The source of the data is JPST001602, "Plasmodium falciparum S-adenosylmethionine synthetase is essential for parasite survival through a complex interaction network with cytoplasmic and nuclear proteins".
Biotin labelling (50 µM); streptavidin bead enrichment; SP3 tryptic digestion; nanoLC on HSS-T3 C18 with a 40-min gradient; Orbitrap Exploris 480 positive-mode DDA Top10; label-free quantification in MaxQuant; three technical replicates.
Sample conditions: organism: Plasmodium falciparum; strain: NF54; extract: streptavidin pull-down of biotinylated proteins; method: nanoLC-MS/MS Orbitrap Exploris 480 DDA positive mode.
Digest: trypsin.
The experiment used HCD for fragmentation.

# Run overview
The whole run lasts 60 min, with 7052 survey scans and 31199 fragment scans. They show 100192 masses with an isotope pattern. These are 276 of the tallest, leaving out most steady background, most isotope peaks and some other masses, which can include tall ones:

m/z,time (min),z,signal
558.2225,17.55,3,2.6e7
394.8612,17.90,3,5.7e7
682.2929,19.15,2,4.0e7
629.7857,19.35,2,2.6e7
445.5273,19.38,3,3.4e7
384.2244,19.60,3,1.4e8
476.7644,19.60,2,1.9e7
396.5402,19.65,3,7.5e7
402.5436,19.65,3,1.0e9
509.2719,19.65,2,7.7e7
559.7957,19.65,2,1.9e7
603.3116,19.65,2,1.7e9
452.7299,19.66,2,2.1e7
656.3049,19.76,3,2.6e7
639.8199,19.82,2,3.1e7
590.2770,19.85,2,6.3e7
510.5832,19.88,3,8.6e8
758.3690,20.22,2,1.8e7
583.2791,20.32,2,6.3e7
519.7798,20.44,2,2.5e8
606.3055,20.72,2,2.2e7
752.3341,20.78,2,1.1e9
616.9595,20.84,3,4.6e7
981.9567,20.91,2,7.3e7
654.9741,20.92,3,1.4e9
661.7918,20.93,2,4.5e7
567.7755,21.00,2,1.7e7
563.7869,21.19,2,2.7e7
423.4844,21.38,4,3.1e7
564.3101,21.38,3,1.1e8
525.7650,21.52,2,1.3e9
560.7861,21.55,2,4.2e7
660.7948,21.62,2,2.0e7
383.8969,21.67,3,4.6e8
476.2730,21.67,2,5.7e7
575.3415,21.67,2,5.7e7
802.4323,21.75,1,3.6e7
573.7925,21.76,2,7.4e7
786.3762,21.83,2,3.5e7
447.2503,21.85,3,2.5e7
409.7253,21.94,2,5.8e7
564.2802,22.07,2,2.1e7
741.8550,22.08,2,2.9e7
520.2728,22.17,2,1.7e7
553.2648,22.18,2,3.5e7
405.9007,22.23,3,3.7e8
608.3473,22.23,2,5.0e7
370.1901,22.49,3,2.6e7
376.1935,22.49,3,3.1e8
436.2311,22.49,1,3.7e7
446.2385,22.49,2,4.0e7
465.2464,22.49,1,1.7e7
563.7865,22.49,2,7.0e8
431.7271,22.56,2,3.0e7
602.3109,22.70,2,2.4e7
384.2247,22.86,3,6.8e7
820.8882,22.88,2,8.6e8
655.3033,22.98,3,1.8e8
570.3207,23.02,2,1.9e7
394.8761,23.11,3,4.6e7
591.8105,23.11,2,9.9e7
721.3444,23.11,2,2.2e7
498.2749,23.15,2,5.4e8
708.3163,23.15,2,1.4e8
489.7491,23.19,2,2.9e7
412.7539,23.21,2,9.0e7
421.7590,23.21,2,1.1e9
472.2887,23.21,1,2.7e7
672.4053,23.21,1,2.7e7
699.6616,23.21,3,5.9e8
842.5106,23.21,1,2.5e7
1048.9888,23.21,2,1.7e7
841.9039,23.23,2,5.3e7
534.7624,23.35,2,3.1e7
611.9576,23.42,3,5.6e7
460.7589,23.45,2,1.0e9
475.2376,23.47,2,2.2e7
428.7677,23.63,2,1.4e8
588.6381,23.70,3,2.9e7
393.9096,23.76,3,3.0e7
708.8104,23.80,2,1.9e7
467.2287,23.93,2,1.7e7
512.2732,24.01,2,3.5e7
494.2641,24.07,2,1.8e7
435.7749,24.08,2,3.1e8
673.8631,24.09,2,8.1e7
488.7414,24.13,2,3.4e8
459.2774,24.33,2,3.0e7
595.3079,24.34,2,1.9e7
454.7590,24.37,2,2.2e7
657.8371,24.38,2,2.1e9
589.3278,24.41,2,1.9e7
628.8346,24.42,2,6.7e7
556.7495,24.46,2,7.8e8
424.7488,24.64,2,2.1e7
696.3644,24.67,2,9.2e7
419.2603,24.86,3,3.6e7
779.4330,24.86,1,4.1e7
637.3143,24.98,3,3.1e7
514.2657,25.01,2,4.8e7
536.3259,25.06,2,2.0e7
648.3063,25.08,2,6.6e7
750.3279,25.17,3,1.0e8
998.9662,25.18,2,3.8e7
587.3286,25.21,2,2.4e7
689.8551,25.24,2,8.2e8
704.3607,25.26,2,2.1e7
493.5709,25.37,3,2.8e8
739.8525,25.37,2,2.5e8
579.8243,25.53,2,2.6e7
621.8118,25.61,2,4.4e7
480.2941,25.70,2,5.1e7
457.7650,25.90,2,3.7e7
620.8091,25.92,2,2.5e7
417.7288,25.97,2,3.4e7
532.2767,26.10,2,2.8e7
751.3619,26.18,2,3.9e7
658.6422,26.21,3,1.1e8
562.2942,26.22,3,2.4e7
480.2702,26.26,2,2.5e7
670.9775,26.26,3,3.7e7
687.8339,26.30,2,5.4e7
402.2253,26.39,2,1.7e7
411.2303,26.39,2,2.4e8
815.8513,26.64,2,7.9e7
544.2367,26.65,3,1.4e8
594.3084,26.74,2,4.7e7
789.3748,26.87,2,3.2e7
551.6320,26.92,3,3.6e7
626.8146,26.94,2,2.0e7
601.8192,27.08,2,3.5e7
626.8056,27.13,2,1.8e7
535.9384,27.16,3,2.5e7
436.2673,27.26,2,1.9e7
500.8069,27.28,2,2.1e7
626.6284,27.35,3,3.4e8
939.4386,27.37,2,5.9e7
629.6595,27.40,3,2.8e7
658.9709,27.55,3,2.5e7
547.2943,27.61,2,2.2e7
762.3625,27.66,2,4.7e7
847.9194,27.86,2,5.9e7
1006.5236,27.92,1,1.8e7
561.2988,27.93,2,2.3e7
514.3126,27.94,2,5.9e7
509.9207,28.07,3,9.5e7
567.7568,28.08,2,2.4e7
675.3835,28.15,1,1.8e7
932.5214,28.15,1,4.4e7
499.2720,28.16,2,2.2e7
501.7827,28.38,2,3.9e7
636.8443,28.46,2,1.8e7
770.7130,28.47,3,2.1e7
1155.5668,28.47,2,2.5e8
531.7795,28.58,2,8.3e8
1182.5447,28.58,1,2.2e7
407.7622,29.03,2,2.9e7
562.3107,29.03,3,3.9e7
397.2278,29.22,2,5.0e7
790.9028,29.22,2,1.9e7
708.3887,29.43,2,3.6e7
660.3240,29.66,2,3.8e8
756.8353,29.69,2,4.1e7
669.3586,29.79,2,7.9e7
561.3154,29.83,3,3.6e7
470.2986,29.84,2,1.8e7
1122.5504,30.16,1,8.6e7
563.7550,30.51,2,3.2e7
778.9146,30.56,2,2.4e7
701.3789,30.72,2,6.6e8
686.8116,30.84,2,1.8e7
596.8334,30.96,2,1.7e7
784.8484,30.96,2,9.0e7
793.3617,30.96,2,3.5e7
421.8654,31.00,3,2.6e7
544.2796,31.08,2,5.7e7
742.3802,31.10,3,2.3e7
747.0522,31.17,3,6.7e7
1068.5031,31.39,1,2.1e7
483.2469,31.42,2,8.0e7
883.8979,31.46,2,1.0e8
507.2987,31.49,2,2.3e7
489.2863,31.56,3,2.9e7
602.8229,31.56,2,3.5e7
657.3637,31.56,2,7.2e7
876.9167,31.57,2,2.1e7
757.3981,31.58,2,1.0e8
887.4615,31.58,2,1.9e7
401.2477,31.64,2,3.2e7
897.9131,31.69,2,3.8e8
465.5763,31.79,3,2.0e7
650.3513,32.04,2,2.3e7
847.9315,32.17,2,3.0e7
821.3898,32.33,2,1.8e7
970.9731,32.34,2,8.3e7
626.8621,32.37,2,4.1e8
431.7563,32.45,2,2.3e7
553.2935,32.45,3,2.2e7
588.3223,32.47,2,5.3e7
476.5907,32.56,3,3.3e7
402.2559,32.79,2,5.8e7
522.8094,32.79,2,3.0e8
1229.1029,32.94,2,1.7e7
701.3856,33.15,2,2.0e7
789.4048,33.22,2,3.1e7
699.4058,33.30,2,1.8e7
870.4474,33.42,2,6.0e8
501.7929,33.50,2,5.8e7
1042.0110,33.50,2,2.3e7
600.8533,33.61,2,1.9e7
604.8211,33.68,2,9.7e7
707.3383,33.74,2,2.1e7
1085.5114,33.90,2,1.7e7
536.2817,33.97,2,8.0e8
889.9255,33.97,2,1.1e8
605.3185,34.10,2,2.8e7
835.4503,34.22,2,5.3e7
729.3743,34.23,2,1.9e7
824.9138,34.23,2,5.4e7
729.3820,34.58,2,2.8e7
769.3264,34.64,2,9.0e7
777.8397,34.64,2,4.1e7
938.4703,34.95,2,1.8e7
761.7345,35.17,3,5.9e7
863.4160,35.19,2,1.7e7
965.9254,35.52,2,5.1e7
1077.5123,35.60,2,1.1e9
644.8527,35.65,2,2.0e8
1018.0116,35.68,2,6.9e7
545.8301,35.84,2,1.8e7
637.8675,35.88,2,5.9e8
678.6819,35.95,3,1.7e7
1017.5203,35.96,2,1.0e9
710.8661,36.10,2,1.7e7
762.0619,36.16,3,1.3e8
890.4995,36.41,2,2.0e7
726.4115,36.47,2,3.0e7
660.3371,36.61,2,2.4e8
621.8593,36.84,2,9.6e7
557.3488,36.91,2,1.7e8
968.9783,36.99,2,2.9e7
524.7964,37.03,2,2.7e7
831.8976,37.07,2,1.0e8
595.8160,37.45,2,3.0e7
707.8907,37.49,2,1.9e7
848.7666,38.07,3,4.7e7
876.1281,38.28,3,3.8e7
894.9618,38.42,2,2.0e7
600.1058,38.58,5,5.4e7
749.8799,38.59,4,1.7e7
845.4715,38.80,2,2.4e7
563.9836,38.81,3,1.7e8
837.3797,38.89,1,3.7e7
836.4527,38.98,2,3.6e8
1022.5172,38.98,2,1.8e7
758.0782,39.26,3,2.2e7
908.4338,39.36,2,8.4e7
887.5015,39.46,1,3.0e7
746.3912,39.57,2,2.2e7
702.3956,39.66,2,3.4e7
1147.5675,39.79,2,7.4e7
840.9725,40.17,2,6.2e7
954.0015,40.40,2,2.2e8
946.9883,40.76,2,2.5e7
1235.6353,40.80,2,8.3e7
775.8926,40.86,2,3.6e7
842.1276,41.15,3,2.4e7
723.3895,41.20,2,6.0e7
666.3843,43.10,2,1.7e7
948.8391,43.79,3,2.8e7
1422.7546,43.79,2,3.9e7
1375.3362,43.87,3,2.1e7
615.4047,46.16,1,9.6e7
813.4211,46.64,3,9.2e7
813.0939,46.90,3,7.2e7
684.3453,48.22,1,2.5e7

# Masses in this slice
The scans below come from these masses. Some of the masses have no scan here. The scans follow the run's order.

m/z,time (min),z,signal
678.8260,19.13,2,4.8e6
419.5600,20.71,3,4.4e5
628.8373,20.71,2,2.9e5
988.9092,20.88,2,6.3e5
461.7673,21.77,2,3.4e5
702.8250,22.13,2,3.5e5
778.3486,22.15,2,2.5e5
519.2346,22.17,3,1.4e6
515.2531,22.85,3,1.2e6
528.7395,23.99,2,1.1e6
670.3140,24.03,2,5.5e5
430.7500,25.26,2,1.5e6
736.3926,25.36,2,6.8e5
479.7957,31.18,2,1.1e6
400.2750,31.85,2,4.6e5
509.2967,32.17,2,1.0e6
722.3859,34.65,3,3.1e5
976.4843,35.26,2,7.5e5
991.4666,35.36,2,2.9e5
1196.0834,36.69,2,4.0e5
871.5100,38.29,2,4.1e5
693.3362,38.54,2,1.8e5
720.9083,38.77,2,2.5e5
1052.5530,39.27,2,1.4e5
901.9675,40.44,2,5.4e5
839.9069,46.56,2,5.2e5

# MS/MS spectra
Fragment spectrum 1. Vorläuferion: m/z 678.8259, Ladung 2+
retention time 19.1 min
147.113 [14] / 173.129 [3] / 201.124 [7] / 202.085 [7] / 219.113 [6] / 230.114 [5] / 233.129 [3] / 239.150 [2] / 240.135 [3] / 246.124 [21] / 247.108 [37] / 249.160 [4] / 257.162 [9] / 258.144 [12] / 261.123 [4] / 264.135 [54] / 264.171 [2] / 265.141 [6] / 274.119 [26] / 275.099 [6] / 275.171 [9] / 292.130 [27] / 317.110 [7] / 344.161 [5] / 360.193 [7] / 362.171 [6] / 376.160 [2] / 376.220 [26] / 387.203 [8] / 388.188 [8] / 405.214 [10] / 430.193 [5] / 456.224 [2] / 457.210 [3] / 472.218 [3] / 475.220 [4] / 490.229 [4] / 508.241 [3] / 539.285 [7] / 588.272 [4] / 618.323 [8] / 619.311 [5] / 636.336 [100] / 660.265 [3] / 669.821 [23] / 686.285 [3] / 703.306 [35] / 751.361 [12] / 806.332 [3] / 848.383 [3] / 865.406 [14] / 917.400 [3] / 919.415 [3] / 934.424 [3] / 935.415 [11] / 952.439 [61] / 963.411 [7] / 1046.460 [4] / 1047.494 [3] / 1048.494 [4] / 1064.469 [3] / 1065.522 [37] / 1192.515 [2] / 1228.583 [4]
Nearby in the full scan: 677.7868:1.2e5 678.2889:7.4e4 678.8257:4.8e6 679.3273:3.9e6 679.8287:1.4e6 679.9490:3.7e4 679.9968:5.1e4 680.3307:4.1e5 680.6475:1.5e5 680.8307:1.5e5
Sequence: QYISNDPYTQK - 0.99
Assigned peaks:
- 147.113: y_1
- 173.129: int IS-CO
- 201.124: int IS
- 230.114: int TQ
- 233.129: int PY-CO
- 257.162: y_2-H2O
- 258.144: y_2-NH3
- 261.123: int PY
- 264.135: a_2
- 274.119: b_2-H2O
- 275.099: b_2-NH3
- 275.171: y_2
- 292.130: b_2
- 317.110: int SND
- 344.161: int PYT-H2O
- 362.171: int PYT
- 376.220: y_3
- 387.203: b_3-H2O
- 388.188: b_3-NH3
- 405.214: b_3
- 430.193: int ISND
- 475.220: b_4-NH3
- 490.229: int PYTQ
- 539.285: y_4
- 618.323: y_5-H2O
- 619.311: y_5-NH3
- 636.336: y_5
- 669.821: parent-H2O++
- 703.306: b_6-H2O
- 751.361: y_6
- 848.383: y_7-NH3
- 865.406: y_7
- 934.424: y_8-H2O
- 935.415: y_8-NH3
- 952.439: y_8
- 1048.494: y_9-NH3
- 1064.469: b_9-H2O
- 1065.522: y_9
- 1228.583: y_10

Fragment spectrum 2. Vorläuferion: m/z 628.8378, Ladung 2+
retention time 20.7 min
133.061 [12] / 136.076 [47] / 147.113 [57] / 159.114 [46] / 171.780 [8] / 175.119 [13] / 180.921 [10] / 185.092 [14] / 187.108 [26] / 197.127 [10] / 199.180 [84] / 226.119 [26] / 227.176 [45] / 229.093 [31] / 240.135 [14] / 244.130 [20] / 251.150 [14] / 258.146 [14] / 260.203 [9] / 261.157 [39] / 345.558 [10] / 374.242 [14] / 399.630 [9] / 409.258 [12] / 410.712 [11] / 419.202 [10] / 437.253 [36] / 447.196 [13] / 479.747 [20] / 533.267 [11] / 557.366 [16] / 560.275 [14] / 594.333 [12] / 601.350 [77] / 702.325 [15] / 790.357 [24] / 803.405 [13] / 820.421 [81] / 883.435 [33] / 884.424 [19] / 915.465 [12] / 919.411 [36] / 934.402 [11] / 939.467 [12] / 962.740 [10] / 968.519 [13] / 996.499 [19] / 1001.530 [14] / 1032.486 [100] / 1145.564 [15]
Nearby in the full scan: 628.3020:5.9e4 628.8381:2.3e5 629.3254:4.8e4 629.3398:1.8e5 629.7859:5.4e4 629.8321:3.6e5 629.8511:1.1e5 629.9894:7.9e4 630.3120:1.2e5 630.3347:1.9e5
Sequence: SVIHPEGYINK - 0.99
Assigned peaks:
- 136.076: imm(Y)
- 147.113: y_1
- 159.114: a_2
- 187.108: b_2
- 244.130: y_2-NH3
- 261.157: y_2
- 374.242: y_3
- 409.258: a_4
- 410.712: y_7++
- 437.253: b_4
- 560.275: int PEGYI
- 594.333: y_5
- 803.405: y_7-NH3
- 820.421: y_7
- 883.435: b_8
- 939.467: y_8-H2O

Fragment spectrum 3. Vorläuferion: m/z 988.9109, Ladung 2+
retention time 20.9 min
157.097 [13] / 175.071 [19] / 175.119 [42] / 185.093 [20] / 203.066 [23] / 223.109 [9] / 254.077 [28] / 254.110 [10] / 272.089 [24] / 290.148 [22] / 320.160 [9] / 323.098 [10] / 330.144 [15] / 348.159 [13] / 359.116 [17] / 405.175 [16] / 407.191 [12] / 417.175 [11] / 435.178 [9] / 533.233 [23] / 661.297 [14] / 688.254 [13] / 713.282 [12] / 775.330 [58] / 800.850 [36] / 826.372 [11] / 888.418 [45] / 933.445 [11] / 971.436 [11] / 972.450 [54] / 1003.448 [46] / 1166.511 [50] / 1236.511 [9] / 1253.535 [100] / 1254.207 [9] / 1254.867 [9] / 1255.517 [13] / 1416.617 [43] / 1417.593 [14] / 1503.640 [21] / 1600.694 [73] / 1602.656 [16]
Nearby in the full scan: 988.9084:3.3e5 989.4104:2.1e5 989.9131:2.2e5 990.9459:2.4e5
Sequence: DSSSPSYSYDINQQDDR - 0.99
Assigned peaks:
- 157.097: int SP-CO
- 175.071: a_2
- 175.119: y_1
- 185.093: int SP
- 203.066: b_2
- 272.089: b_3-H2O
- 290.148: y_2
- 330.144: int PSY-H2O
- 348.159: int PSY
- 359.116: b_4-H2O
- 405.175: y_3
- 533.233: y_4
- 661.297: y_5
- 713.282: int PSYSYD
- 775.330: y_6
- 800.850: y_13++
- 888.418: y_7
- 1003.448: y_8
- 1166.511: y_9
- 1236.511: y_10-NH3
- 1253.535: y_10
- 1416.617: y_11
- 1503.640: y_12
- 1600.694: y_13

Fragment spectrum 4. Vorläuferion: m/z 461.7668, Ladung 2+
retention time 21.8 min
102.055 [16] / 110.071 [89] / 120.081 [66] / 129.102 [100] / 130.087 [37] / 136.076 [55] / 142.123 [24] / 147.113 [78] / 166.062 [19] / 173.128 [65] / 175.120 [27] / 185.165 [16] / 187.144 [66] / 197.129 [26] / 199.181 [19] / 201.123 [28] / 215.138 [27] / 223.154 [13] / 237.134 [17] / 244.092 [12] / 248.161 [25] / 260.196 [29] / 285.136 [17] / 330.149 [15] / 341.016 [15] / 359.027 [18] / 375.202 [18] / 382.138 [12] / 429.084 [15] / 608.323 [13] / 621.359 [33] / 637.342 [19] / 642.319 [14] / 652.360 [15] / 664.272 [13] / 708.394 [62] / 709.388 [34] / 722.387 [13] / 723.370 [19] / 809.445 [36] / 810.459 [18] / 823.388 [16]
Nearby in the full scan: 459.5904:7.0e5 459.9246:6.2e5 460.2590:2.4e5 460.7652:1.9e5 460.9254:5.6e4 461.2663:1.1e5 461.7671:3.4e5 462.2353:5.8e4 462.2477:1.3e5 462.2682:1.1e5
Sequence: ITSPYLTK - 0.90
Assigned peaks:
- 129.102: y_1-H2O
- 130.087: y_1-NH3
- 136.076: imm(Y)
- 147.113: y_1
- 187.144: a_2
- 197.129: b_2-H2O
- 215.138: b_2
- 248.161: y_2
- 621.359: y_5
- 708.394: y_6
- 809.445: y_7

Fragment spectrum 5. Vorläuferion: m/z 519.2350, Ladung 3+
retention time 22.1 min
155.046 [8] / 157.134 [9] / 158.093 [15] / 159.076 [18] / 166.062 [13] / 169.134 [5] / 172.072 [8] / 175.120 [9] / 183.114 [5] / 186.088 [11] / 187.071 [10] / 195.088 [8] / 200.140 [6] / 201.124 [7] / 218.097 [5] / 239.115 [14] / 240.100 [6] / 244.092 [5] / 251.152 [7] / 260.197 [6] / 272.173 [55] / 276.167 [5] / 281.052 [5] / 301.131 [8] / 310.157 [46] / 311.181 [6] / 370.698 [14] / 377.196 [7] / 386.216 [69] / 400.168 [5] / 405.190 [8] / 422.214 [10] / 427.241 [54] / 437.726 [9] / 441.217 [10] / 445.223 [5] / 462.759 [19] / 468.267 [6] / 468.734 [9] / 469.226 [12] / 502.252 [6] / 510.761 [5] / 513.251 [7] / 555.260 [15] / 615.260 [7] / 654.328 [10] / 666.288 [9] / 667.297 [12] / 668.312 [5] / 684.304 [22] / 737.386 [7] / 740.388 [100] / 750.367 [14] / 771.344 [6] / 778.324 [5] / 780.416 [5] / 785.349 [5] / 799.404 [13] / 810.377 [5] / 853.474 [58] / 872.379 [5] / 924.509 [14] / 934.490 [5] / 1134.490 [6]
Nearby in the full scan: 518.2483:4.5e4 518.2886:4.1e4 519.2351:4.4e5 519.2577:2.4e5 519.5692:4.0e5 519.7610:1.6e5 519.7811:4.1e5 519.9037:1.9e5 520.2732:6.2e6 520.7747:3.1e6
Sequence: GNIHFDSTENMYK - 0.90
Assigned peaks:
- 155.046: b_2-NH3
- 172.072: b_2
- 405.190: b_4-NH3
- 422.214: b_4
- 441.217: y_3
- 555.260: y_4
- 684.304: b_6
- 771.344: b_7
- 785.349: y_6
- 872.379: b_8
- 1134.490: y_9

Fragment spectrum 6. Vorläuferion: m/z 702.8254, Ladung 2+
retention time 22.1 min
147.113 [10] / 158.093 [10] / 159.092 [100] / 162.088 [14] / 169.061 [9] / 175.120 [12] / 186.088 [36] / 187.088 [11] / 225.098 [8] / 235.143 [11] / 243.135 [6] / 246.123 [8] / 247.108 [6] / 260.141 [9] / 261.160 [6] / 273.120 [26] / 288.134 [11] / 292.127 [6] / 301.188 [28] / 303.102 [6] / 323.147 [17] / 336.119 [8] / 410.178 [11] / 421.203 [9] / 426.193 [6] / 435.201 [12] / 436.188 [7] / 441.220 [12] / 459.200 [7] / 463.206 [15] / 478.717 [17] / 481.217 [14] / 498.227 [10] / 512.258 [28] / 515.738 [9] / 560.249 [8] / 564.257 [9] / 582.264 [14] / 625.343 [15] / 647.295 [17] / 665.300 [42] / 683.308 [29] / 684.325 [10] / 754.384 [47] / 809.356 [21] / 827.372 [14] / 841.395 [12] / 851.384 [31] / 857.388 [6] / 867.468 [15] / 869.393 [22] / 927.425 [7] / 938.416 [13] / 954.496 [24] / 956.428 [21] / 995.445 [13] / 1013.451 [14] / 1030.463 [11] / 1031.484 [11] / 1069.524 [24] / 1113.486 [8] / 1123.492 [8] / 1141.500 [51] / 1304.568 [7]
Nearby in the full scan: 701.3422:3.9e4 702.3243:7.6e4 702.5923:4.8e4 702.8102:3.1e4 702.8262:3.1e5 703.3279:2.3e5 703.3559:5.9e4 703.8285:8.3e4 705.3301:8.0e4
Sequence: DGYDSIEIAHER - 0.99
Assigned peaks:
- 158.093: y_1-NH3
- 175.120: y_1
- 336.119: b_3
- 441.220: y_3
- 512.258: y_4
- 625.343: y_5
- 754.384: y_6
- 867.468: y_7
- 954.496: y_8
- 1069.524: y_9

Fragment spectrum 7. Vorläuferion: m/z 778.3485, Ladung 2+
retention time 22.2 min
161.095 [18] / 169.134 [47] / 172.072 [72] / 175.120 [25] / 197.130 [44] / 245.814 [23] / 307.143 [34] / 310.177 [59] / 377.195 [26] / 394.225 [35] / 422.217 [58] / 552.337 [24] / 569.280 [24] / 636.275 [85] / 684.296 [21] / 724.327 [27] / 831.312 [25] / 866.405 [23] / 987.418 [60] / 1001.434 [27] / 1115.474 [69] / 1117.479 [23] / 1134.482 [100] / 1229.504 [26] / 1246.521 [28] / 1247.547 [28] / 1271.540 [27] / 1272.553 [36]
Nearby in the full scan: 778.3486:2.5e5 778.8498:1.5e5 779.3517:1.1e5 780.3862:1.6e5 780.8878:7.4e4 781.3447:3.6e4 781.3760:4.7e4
Same neutral mass as scan 5, at another charge and at about the same time. Shared peaks include scan 5's b_2, b_4 and y_9.
Sequence: GNIHFDSTENMYK - 0.99
Assigned peaks:
- 172.072: b_2
- 310.177: y_2
- 422.217: b_4
- 569.280: b_5
- 636.275: y_10++
- 987.418: y_8
- 1001.434: b_9
- 1115.474: b_10
- 1134.482: y_9
- 1229.504: b_11-NH3
- 1246.521: b_11
- 1271.540: y_10
- 1272.553: y_10 13C

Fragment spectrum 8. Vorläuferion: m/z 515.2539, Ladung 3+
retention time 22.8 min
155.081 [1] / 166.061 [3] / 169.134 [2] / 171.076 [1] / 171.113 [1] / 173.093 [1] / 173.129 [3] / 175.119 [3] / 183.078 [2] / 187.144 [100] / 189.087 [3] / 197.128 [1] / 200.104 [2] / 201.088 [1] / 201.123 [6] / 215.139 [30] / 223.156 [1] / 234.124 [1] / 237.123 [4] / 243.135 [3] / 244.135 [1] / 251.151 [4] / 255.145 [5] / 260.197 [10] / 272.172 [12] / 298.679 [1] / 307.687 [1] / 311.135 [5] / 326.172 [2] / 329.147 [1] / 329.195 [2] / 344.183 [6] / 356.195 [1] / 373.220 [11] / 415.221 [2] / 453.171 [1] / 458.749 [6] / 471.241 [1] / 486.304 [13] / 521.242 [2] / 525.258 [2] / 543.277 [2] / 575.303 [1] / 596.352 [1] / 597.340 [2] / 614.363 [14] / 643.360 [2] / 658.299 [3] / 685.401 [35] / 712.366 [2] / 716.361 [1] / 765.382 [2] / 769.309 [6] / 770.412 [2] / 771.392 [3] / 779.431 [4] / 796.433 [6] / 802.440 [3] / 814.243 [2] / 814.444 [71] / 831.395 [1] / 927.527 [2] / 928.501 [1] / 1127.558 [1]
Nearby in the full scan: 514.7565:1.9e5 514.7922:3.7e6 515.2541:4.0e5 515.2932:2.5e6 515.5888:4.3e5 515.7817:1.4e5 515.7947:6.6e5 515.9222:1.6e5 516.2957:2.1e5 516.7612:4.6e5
Sequence: LSSEENIIHMNEK - 0.75 or another sequence or form - 0.25
Assigned peaks:
- 173.129: a_2
- 201.123: b_2
- 521.242: y_4
- 658.299: y_5
- 771.392: y_6
- 1127.558: y_9

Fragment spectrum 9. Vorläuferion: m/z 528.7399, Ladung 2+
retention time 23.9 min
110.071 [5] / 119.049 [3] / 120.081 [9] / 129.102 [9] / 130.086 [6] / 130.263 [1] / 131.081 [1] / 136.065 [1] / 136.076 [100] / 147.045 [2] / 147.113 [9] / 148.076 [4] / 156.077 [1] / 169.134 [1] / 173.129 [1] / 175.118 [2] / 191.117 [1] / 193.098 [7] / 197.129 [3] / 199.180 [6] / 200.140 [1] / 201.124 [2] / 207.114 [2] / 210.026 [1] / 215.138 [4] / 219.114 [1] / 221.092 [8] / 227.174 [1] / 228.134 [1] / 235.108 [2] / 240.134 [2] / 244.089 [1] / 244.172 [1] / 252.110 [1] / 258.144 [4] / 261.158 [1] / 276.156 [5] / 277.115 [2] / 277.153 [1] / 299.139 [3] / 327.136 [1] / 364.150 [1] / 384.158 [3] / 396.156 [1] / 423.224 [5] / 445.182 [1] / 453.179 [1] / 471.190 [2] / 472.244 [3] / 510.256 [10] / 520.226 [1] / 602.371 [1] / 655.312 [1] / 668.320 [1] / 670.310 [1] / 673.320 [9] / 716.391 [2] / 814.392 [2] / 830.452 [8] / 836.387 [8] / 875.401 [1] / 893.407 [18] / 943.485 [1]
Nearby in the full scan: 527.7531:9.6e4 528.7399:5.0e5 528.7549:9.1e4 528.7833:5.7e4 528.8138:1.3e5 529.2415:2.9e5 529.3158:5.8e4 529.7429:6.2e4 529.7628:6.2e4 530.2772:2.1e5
Sequence: YGYYSFEK - 0.99
Assigned peaks:
- 120.081: imm(F)
- 129.102: y_1-H2O
- 130.086: y_1-NH3
- 136.076: imm(Y)
- 147.113: y_1
- 193.098: a_2
- 207.114: int SF-CO
- 221.092: b_2
- 235.108: int SF
- 258.144: y_2-H2O
- 276.156: y_2
- 299.139: int YY-CO
- 327.136: int YY
- 364.150: int SFE
- 384.158: b_3
- 423.224: y_3
- 471.190: int GYYS
- 510.256: y_4
- 520.226: parent-NH3++
- 655.312: y_5-H2O
- 673.320: y_5
- 836.387: y_6
- 875.401: y_7-H2O
- 893.407: y_7

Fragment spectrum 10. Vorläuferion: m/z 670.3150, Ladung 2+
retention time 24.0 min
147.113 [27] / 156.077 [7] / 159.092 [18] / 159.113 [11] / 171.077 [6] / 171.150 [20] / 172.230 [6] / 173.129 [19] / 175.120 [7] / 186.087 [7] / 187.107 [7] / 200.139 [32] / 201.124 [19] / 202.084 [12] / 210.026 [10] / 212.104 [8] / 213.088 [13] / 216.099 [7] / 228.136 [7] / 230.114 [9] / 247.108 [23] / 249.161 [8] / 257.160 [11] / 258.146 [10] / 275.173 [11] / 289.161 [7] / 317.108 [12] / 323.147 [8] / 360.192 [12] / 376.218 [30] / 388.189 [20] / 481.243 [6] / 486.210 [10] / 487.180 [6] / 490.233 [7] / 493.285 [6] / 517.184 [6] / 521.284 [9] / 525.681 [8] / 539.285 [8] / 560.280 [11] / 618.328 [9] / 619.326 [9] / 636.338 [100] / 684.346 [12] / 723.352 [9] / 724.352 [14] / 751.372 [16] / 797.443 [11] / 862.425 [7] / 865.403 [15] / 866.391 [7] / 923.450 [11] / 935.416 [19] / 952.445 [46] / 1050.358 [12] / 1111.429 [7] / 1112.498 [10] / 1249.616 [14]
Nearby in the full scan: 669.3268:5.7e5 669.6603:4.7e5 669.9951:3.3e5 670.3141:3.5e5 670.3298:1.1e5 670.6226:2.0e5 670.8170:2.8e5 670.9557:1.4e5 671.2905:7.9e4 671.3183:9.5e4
Relative to scan 1, the neutral mass is about 17.02 Da lighter. Shared peaks include scan 1's y_1, y_2, y_3, y_4, y_5, y_6, y_7 and y_8. Moved by the same mass: scan 1's b_3 to 388.189.
Sequence: [Gln->pyro-Glu]-QYISNDPYTQK - 0.99
Assigned peaks:
- 147.113: y_1
- 173.129: int IS-CO
- 201.124: int IS
- 202.084: int SN
- 212.104: int TQ-H2O
- 213.088: int DP
- 230.114: int TQ
- 247.108: a_2
- 257.160: y_2-H2O
- 258.146: y_2-NH3
- 275.173: y_2
- 317.108: int SND
- 360.192: a_3
- 376.218: y_3
- 388.189: b_3
- 490.233: int PYTQ
- 539.285: y_4
- 618.328: y_5-H2O
- 636.338: y_5
- 751.372: y_6
- 865.403: y_7
- 935.416: y_8-NH3
- 952.445: y_8

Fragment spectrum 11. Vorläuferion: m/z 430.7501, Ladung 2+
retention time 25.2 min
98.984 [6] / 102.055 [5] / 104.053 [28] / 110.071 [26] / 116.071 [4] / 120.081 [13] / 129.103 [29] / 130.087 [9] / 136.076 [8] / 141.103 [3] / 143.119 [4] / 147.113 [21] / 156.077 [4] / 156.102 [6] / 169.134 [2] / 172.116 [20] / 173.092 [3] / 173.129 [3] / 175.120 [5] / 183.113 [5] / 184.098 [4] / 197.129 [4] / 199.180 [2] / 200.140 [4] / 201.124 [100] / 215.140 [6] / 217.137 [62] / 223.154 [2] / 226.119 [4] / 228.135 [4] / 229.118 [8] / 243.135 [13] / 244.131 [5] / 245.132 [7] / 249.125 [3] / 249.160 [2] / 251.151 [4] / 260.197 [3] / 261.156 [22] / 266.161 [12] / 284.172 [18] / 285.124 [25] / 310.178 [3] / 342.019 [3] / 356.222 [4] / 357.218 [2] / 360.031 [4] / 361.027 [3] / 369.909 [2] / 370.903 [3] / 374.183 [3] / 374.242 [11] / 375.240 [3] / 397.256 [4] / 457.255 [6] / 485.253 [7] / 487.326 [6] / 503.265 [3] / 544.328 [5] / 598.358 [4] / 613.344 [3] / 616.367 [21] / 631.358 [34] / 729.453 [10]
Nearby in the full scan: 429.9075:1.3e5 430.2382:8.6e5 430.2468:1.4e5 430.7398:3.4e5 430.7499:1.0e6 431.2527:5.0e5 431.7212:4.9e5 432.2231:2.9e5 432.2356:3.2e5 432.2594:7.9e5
Sequence: MIEIINK - 0.70 or MIELLNK - 0.30
Assigned peaks under the best match:
- 102.055: imm(E)
- 104.053: imm(M)
- 129.103: y_1-H2O
- 130.087: y_1-NH3
- 147.113: y_1
- 217.137: a_2
- 244.131: y_2-NH3
- 245.132: b_2
- 261.156: y_2
- 356.222: y_6-H2O++
- 357.218: y_3-NH3
- 374.242: y_3
- 487.326: y_4
- 598.358: y_5-H2O
- 616.367: y_5
- 729.453: y_6

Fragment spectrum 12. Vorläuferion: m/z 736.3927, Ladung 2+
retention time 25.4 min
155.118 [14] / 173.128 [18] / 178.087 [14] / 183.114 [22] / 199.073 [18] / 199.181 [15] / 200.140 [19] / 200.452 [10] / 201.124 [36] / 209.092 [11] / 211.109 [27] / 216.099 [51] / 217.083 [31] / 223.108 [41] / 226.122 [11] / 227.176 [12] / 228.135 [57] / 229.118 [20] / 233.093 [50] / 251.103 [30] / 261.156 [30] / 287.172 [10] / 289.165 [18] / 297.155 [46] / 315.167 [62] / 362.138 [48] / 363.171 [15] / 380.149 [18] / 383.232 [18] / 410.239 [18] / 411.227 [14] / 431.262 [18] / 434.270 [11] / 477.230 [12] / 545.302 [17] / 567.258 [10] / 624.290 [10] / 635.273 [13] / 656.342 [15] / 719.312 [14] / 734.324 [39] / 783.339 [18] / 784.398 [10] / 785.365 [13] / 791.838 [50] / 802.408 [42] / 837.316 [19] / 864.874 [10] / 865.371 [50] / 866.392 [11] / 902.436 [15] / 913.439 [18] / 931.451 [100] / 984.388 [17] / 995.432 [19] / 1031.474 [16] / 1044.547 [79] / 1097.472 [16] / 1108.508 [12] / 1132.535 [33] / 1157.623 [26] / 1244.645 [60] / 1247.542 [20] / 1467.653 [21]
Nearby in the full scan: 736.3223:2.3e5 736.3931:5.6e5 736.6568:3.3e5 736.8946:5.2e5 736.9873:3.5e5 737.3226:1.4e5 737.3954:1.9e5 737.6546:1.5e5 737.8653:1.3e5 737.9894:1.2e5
Sequence: INSLLEEQNGLNK - 0.99
Assigned peaks:
- 173.128: int SL-CO
- 183.114: int SL-H2O
- 199.181: int LL-CO
- 200.140: a_2
- 201.124: int SL
- 211.109: b_2-NH3
- 227.176: int LL
- 228.135: b_2
- 261.156: y_2
- 287.172: a_3
- 297.155: b_3-H2O
- 315.167: b_3
- 410.239: b_4-H2O
- 411.227: b_4-NH3
- 431.262: y_4
- 545.302: y_5
- 656.342: y_6-NH3
- 784.398: y_7-H2O
- 802.408: y_7
- 913.439: y_8-H2O
- 931.451: y_8
- 1157.623: y_10
- 1244.645: y_11

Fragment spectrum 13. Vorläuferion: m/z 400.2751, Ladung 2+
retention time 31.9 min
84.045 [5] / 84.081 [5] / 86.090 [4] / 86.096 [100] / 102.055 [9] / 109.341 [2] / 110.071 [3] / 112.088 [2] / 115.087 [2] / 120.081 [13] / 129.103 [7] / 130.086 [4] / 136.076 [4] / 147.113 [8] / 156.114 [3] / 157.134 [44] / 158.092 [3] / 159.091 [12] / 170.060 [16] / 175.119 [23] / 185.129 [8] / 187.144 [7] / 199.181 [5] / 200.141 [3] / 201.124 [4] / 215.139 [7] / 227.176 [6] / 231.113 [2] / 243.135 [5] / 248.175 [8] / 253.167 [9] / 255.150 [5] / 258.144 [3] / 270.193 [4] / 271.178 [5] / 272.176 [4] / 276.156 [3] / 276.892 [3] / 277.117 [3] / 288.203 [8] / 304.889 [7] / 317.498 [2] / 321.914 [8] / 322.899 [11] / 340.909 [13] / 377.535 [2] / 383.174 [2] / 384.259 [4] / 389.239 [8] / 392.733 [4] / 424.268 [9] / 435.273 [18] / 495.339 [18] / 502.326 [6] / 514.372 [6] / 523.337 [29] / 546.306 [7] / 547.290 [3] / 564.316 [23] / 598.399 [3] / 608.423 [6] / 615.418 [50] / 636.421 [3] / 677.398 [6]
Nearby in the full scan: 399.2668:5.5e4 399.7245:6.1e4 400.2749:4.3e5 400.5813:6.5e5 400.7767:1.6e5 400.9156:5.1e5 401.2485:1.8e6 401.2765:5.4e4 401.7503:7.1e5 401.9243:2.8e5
Sequence: no peptide assigned

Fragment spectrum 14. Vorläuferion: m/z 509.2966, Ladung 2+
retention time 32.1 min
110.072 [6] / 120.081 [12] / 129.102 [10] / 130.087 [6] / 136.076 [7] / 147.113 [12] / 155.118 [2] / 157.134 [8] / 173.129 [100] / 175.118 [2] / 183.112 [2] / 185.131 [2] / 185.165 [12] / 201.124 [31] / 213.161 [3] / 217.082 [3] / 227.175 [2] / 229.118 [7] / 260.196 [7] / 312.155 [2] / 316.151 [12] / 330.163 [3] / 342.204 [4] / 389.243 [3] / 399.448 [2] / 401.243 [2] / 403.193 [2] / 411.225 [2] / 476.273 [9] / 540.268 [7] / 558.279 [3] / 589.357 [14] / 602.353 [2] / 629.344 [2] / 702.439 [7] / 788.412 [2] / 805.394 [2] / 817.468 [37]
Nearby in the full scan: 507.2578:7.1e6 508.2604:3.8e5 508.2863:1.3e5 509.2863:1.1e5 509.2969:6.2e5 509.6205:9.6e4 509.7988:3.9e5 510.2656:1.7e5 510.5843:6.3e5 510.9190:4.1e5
Sequence: SIDIISEIK - 0.99
Assigned peaks:
- 129.102: y_1-H2O
- 130.087: y_1-NH3
- 147.113: y_1
- 173.129: a_2
- 183.112: b_2-H2O
- 201.124: b_2
- 217.082: int SE
- 227.175: int II
- 229.118: int ID
- 260.196: y_2
- 316.151: b_3
- 342.204: int IDI
- 389.243: y_3
- 411.225: b_4-H2O
- 476.273: y_4
- 589.357: y_5
- 702.439: y_6
- 817.468: y_7

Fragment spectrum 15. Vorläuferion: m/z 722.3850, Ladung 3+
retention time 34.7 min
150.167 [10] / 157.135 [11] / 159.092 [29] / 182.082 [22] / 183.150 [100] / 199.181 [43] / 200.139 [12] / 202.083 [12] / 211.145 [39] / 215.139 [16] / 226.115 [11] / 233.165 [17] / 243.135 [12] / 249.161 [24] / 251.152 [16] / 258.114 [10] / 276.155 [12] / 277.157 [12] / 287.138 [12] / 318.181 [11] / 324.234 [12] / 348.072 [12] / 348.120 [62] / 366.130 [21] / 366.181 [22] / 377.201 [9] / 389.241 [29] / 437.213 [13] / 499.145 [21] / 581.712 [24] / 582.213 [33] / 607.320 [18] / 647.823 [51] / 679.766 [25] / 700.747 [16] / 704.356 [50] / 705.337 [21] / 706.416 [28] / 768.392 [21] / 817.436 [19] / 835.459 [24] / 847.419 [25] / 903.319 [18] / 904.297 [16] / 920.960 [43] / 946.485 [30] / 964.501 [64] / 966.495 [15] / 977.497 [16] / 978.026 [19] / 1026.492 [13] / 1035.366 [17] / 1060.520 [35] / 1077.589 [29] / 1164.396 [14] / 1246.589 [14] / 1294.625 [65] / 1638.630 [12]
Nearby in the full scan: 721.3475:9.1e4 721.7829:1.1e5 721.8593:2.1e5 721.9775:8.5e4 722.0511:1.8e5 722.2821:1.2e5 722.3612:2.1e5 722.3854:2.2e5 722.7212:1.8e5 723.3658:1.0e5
Sequence: unknown
Part of the spectrum fits: DSYLEEGFILEK (2+), giving y_2 276.155, b_3 366.130, y_3 389.241, y_6 706.416, y_7 835.459, y_8 964.501, y_9 1077.589

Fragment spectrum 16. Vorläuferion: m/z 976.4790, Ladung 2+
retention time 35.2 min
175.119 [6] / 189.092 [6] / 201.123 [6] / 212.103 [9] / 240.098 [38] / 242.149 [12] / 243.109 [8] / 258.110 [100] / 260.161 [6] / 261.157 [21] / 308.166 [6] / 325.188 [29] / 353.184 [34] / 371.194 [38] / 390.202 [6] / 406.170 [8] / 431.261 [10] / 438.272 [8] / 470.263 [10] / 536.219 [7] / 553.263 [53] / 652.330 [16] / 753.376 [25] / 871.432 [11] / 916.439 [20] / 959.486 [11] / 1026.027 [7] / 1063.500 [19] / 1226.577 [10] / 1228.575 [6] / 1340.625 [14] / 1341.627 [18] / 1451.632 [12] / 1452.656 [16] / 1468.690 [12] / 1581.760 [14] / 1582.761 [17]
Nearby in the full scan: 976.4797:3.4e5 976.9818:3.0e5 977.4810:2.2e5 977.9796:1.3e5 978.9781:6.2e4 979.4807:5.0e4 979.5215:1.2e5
Sequence: EQIIQNYFYTVYENK - 0.99
Assigned peaks:
- 201.123: int TV
- 240.098: b_2-H2O
- 242.149: int QI
- 243.109: int QN
- 258.110: b_2
- 261.157: y_2
- 353.184: b_3-H2O
- 371.194: b_3
- 390.202: y_3
- 553.263: y_4
- 652.330: y_5
- 753.376: y_6
- 871.432: b_7-H2O
- 916.439: y_7
- 1063.500: y_8
- 1226.577: y_9
- 1340.625: y_10
- 1341.627: y_10 13C
- 1451.632: y_11-NH3
- 1468.690: y_11
- 1581.760: y_12
- 1582.761: y_12 13C

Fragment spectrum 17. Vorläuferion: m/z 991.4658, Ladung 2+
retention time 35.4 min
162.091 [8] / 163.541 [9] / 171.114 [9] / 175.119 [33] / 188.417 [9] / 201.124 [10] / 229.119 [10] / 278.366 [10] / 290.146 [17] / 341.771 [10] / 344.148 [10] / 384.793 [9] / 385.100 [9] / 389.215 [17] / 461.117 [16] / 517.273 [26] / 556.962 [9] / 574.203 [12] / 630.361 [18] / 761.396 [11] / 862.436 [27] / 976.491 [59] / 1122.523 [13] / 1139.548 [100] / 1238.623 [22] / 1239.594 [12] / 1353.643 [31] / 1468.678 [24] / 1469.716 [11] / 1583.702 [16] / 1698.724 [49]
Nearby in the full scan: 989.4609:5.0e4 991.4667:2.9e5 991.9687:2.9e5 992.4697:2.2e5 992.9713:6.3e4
Sequence: GIIDDDDVYNTMLQVDR - 0.99
Assigned peaks:
- 171.114: b_2
- 175.119: y_1
- 201.124: int ID-CO
- 229.119: int ID
- 290.146: y_2
- 344.148: int IDD
- 389.215: y_3
- 461.117: int DDDD
- 517.273: y_4
- 630.361: y_5
- 761.396: y_6
- 862.436: y_7
- 976.491: y_8
- 1122.523: y_9-NH3
- 1139.548: y_9
- 1238.623: y_10
- 1353.643: y_11
- 1468.678: y_12
- 1583.702: y_13
- 1698.724: y_14

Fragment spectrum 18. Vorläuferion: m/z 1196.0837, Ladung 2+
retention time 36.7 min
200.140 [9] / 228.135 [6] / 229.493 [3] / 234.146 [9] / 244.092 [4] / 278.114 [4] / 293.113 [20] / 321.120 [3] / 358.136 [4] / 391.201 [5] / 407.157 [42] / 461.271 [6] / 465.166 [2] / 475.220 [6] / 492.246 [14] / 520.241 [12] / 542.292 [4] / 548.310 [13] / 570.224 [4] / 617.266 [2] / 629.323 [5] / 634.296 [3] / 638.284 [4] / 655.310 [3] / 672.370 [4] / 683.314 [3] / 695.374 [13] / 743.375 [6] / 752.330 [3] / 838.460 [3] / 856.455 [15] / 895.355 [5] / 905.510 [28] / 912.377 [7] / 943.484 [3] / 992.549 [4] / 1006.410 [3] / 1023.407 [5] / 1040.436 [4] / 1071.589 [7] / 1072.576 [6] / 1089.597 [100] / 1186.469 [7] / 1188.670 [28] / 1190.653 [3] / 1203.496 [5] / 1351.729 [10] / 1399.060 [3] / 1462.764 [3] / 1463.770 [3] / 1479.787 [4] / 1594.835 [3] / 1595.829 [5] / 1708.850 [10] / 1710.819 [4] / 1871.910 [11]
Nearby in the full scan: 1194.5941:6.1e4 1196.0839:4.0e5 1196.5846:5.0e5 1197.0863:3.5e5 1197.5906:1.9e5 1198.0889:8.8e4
Sequence: YENIYNDQYVPSPLFSNISK - 0.99
Assigned peaks:
- 200.140: int NI-CO
- 228.135: int NI
- 234.146: y_2
- 244.092: int EN
- 278.114: int YN
- 293.113: b_2
- 358.136: int NDQ
- 391.201: int NIY
- 407.157: b_3
- 461.271: y_4
- 492.246: a_4
- 520.241: b_4
- 548.310: y_5
- 672.370: int PLFSNI
- 695.374: y_6
- 895.355: b_7-NH3
- 905.510: y_8
- 912.377: b_7
- 992.549: y_9
- 1023.407: b_8-NH3
- 1040.436: b_8
- 1071.589: y_10-H2O
- 1072.576: y_10-NH3
- 1089.597: y_10
- 1186.469: b_9-NH3
- 1188.670: y_11
- 1203.496: b_9
- 1351.729: y_12
- 1462.764: y_13-NH3
- 1463.770: y_13-NH3 13C
- 1479.787: y_13
- 1708.850: y_15
- 1871.910: y_16

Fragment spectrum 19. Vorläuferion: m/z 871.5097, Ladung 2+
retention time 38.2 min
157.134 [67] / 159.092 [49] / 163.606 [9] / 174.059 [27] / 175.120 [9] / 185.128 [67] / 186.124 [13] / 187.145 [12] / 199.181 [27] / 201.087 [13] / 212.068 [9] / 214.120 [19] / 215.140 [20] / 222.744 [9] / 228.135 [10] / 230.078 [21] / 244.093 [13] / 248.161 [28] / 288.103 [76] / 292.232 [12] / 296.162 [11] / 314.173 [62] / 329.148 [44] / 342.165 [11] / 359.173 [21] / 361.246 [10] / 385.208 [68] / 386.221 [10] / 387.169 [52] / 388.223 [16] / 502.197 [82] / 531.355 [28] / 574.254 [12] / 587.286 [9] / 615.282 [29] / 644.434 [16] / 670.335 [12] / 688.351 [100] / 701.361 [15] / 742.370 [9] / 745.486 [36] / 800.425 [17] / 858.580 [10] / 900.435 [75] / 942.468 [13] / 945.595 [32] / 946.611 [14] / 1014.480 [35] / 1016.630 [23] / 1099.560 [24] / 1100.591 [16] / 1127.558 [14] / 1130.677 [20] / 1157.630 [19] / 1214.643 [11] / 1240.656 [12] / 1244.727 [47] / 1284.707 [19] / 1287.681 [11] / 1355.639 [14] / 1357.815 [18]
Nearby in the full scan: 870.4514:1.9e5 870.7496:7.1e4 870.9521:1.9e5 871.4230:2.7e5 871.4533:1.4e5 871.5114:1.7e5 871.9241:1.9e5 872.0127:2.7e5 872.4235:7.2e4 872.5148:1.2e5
Sequence: ALEAINNASITIGLITK - 0.99
Assigned peaks:
- 157.134: a_2
- 185.128: b_2
- 248.161: y_2
- 296.162: b_3-H2O
- 314.173: b_3
- 361.246: y_3
- 385.208: b_4
- 531.355: y_5
- 644.434: y_6
- 745.486: y_7
- 858.580: y_8
- 945.595: y_9
- 1016.630: y_10
- 1130.677: y_11
- 1244.727: y_12
- 1357.815: y_13

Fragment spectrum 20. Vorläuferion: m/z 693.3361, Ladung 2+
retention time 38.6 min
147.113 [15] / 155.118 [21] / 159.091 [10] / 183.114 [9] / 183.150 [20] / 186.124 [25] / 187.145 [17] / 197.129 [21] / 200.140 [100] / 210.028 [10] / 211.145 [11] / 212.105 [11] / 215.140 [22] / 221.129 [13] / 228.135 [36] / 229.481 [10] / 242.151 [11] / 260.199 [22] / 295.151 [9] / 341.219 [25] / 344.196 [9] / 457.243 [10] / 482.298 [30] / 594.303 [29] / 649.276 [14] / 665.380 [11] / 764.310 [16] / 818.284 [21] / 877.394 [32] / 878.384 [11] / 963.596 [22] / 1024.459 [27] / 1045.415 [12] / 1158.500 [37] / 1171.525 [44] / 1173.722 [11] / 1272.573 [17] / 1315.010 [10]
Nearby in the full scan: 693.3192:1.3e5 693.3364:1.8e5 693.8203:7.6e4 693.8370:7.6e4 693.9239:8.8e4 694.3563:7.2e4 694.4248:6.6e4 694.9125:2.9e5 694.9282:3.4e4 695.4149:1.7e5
Sequence: ITFFIDRPDMM - 0.99
Assigned peaks:
- 187.145: a_2
- 197.129: b_2-H2O
- 215.140: b_2
- 344.196: b_3-H2O
- 649.276: y_5
- 764.310: y_6
- 877.394: y_7
- 1024.459: y_8
- 1171.525: y_9
- 1272.573: y_10

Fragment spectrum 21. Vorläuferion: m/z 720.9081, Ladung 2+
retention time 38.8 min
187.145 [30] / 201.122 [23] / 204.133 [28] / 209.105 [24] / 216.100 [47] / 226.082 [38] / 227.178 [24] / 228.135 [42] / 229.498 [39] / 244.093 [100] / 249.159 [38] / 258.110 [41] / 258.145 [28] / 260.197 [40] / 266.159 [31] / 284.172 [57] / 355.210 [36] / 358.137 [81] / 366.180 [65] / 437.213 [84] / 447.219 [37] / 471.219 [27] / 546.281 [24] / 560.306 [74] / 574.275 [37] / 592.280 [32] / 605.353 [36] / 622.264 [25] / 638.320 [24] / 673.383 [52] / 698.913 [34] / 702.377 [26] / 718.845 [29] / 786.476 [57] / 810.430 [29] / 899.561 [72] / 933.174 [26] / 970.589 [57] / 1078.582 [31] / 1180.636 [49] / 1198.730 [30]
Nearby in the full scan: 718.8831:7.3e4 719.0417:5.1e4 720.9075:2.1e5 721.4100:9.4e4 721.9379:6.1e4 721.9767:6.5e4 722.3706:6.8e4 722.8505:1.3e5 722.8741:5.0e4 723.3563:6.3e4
Sequence: NENLALLILNEGK - 0.99
Assigned peaks:
- 204.133: y_2
- 216.100: a_2
- 226.082: b_2-H2O
- 228.135: int NL
- 244.093: b_2
- 358.137: b_3
- 447.219: y_4
- 471.219: b_4
- 560.306: y_5
- 638.320: b_6-NH3
- 673.383: y_6
- 786.476: y_7
- 899.561: y_8
- 970.589: y_9

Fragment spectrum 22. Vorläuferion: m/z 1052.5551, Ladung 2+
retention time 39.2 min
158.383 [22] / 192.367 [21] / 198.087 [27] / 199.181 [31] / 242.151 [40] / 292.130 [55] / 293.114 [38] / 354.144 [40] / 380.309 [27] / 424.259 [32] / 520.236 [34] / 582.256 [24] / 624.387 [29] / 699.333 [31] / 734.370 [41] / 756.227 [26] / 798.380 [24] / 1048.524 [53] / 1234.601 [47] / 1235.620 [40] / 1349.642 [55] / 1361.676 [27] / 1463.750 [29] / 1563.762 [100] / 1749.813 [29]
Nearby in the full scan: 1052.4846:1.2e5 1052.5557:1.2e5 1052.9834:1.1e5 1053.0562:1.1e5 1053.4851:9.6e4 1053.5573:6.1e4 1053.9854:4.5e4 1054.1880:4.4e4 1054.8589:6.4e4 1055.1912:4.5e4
Sequence: LLQSVTLDWSNLTLNSDGK - 0.90
Assigned peaks:
- 199.181: a_2
- 242.151: int LQ
- 424.259: b_4-H2O
- 520.236: y_5
- 734.370: y_7
- 1048.524: y_10
- 1234.601: y_11
- 1349.642: y_12
- 1563.762: y_14

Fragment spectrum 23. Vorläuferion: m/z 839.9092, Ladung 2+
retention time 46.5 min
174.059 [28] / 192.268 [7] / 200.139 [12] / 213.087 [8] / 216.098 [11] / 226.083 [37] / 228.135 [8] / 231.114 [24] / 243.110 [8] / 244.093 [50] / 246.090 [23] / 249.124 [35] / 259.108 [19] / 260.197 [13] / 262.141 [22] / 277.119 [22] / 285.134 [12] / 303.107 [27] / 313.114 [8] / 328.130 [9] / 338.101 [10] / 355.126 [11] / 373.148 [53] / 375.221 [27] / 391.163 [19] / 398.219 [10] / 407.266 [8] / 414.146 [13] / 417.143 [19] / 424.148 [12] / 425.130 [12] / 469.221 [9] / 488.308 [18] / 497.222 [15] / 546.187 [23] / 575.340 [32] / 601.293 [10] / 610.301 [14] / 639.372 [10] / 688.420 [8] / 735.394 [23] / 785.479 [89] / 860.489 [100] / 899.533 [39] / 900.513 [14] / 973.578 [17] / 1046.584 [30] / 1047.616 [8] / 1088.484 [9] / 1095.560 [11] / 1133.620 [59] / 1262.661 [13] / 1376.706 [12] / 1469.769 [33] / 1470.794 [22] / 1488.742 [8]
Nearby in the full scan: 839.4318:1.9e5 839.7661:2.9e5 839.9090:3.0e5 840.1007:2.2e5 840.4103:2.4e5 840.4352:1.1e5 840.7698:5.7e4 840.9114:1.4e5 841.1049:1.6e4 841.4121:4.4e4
Sequence: [Acetyl]-MENESFNPLSLLDK - 0.99
Assigned peaks:
- 174.059: b_1
- 262.141: y_2
- 375.221: y_3
- 417.143: b_3
- 488.308: y_4
- 546.187: b_4
- 575.340: y_5
- 639.372: int PLSLLD
- 688.420: y_6
- 785.479: y_7
- 1046.584: y_9
- 1133.620: y_10
- 1262.661: y_11
- 1376.706: y_12
Further peaks fit a co-eluting peptide: EFNLQNMGLPDFHIPENLFLK (3+), giving y_2 260.197, b_2 277.119, b_3 391.163, y_3 407.266, y_7 860.489, y_8 973.578

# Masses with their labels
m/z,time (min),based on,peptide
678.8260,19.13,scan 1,QYISNDPYTQK
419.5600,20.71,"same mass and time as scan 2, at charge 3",SVIHPEGYINK
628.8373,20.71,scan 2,SVIHPEGYINK
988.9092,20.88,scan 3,DSSSPSYSYDINQQDDR
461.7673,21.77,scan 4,ITSPYLTK
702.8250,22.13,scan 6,DGYDSIEIAHER
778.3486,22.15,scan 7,GNIHFDSTENMYK
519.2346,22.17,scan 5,GNIHFDSTENMYK
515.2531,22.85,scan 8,LSSEENIIHMNEK (uncertain)
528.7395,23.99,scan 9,YGYYSFEK
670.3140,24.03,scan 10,[Gln->pyro-Glu]-QYISNDPYTQK
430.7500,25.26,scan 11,MIEIINK (I or L uncertain)
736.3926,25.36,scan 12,INSLLEEQNGLNK
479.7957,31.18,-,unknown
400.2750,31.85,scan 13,unknown
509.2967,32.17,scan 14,SIDIISEIK
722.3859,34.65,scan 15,unknown
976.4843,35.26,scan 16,EQIIQNYFYTVYENK
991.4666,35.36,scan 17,GIIDDDDVYNTMLQVDR
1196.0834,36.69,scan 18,YENIYNDQYVPSPLFSNISK
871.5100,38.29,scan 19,ALEAINNASITIGLITK
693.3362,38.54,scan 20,ITFFIDRPDMM
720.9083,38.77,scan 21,NENLALLILNEGK
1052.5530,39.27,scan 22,LLQSVTLDWSNLTLNSDGK
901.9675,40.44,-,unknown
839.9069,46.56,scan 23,[Acetyl]-MENESFNPLSLLDK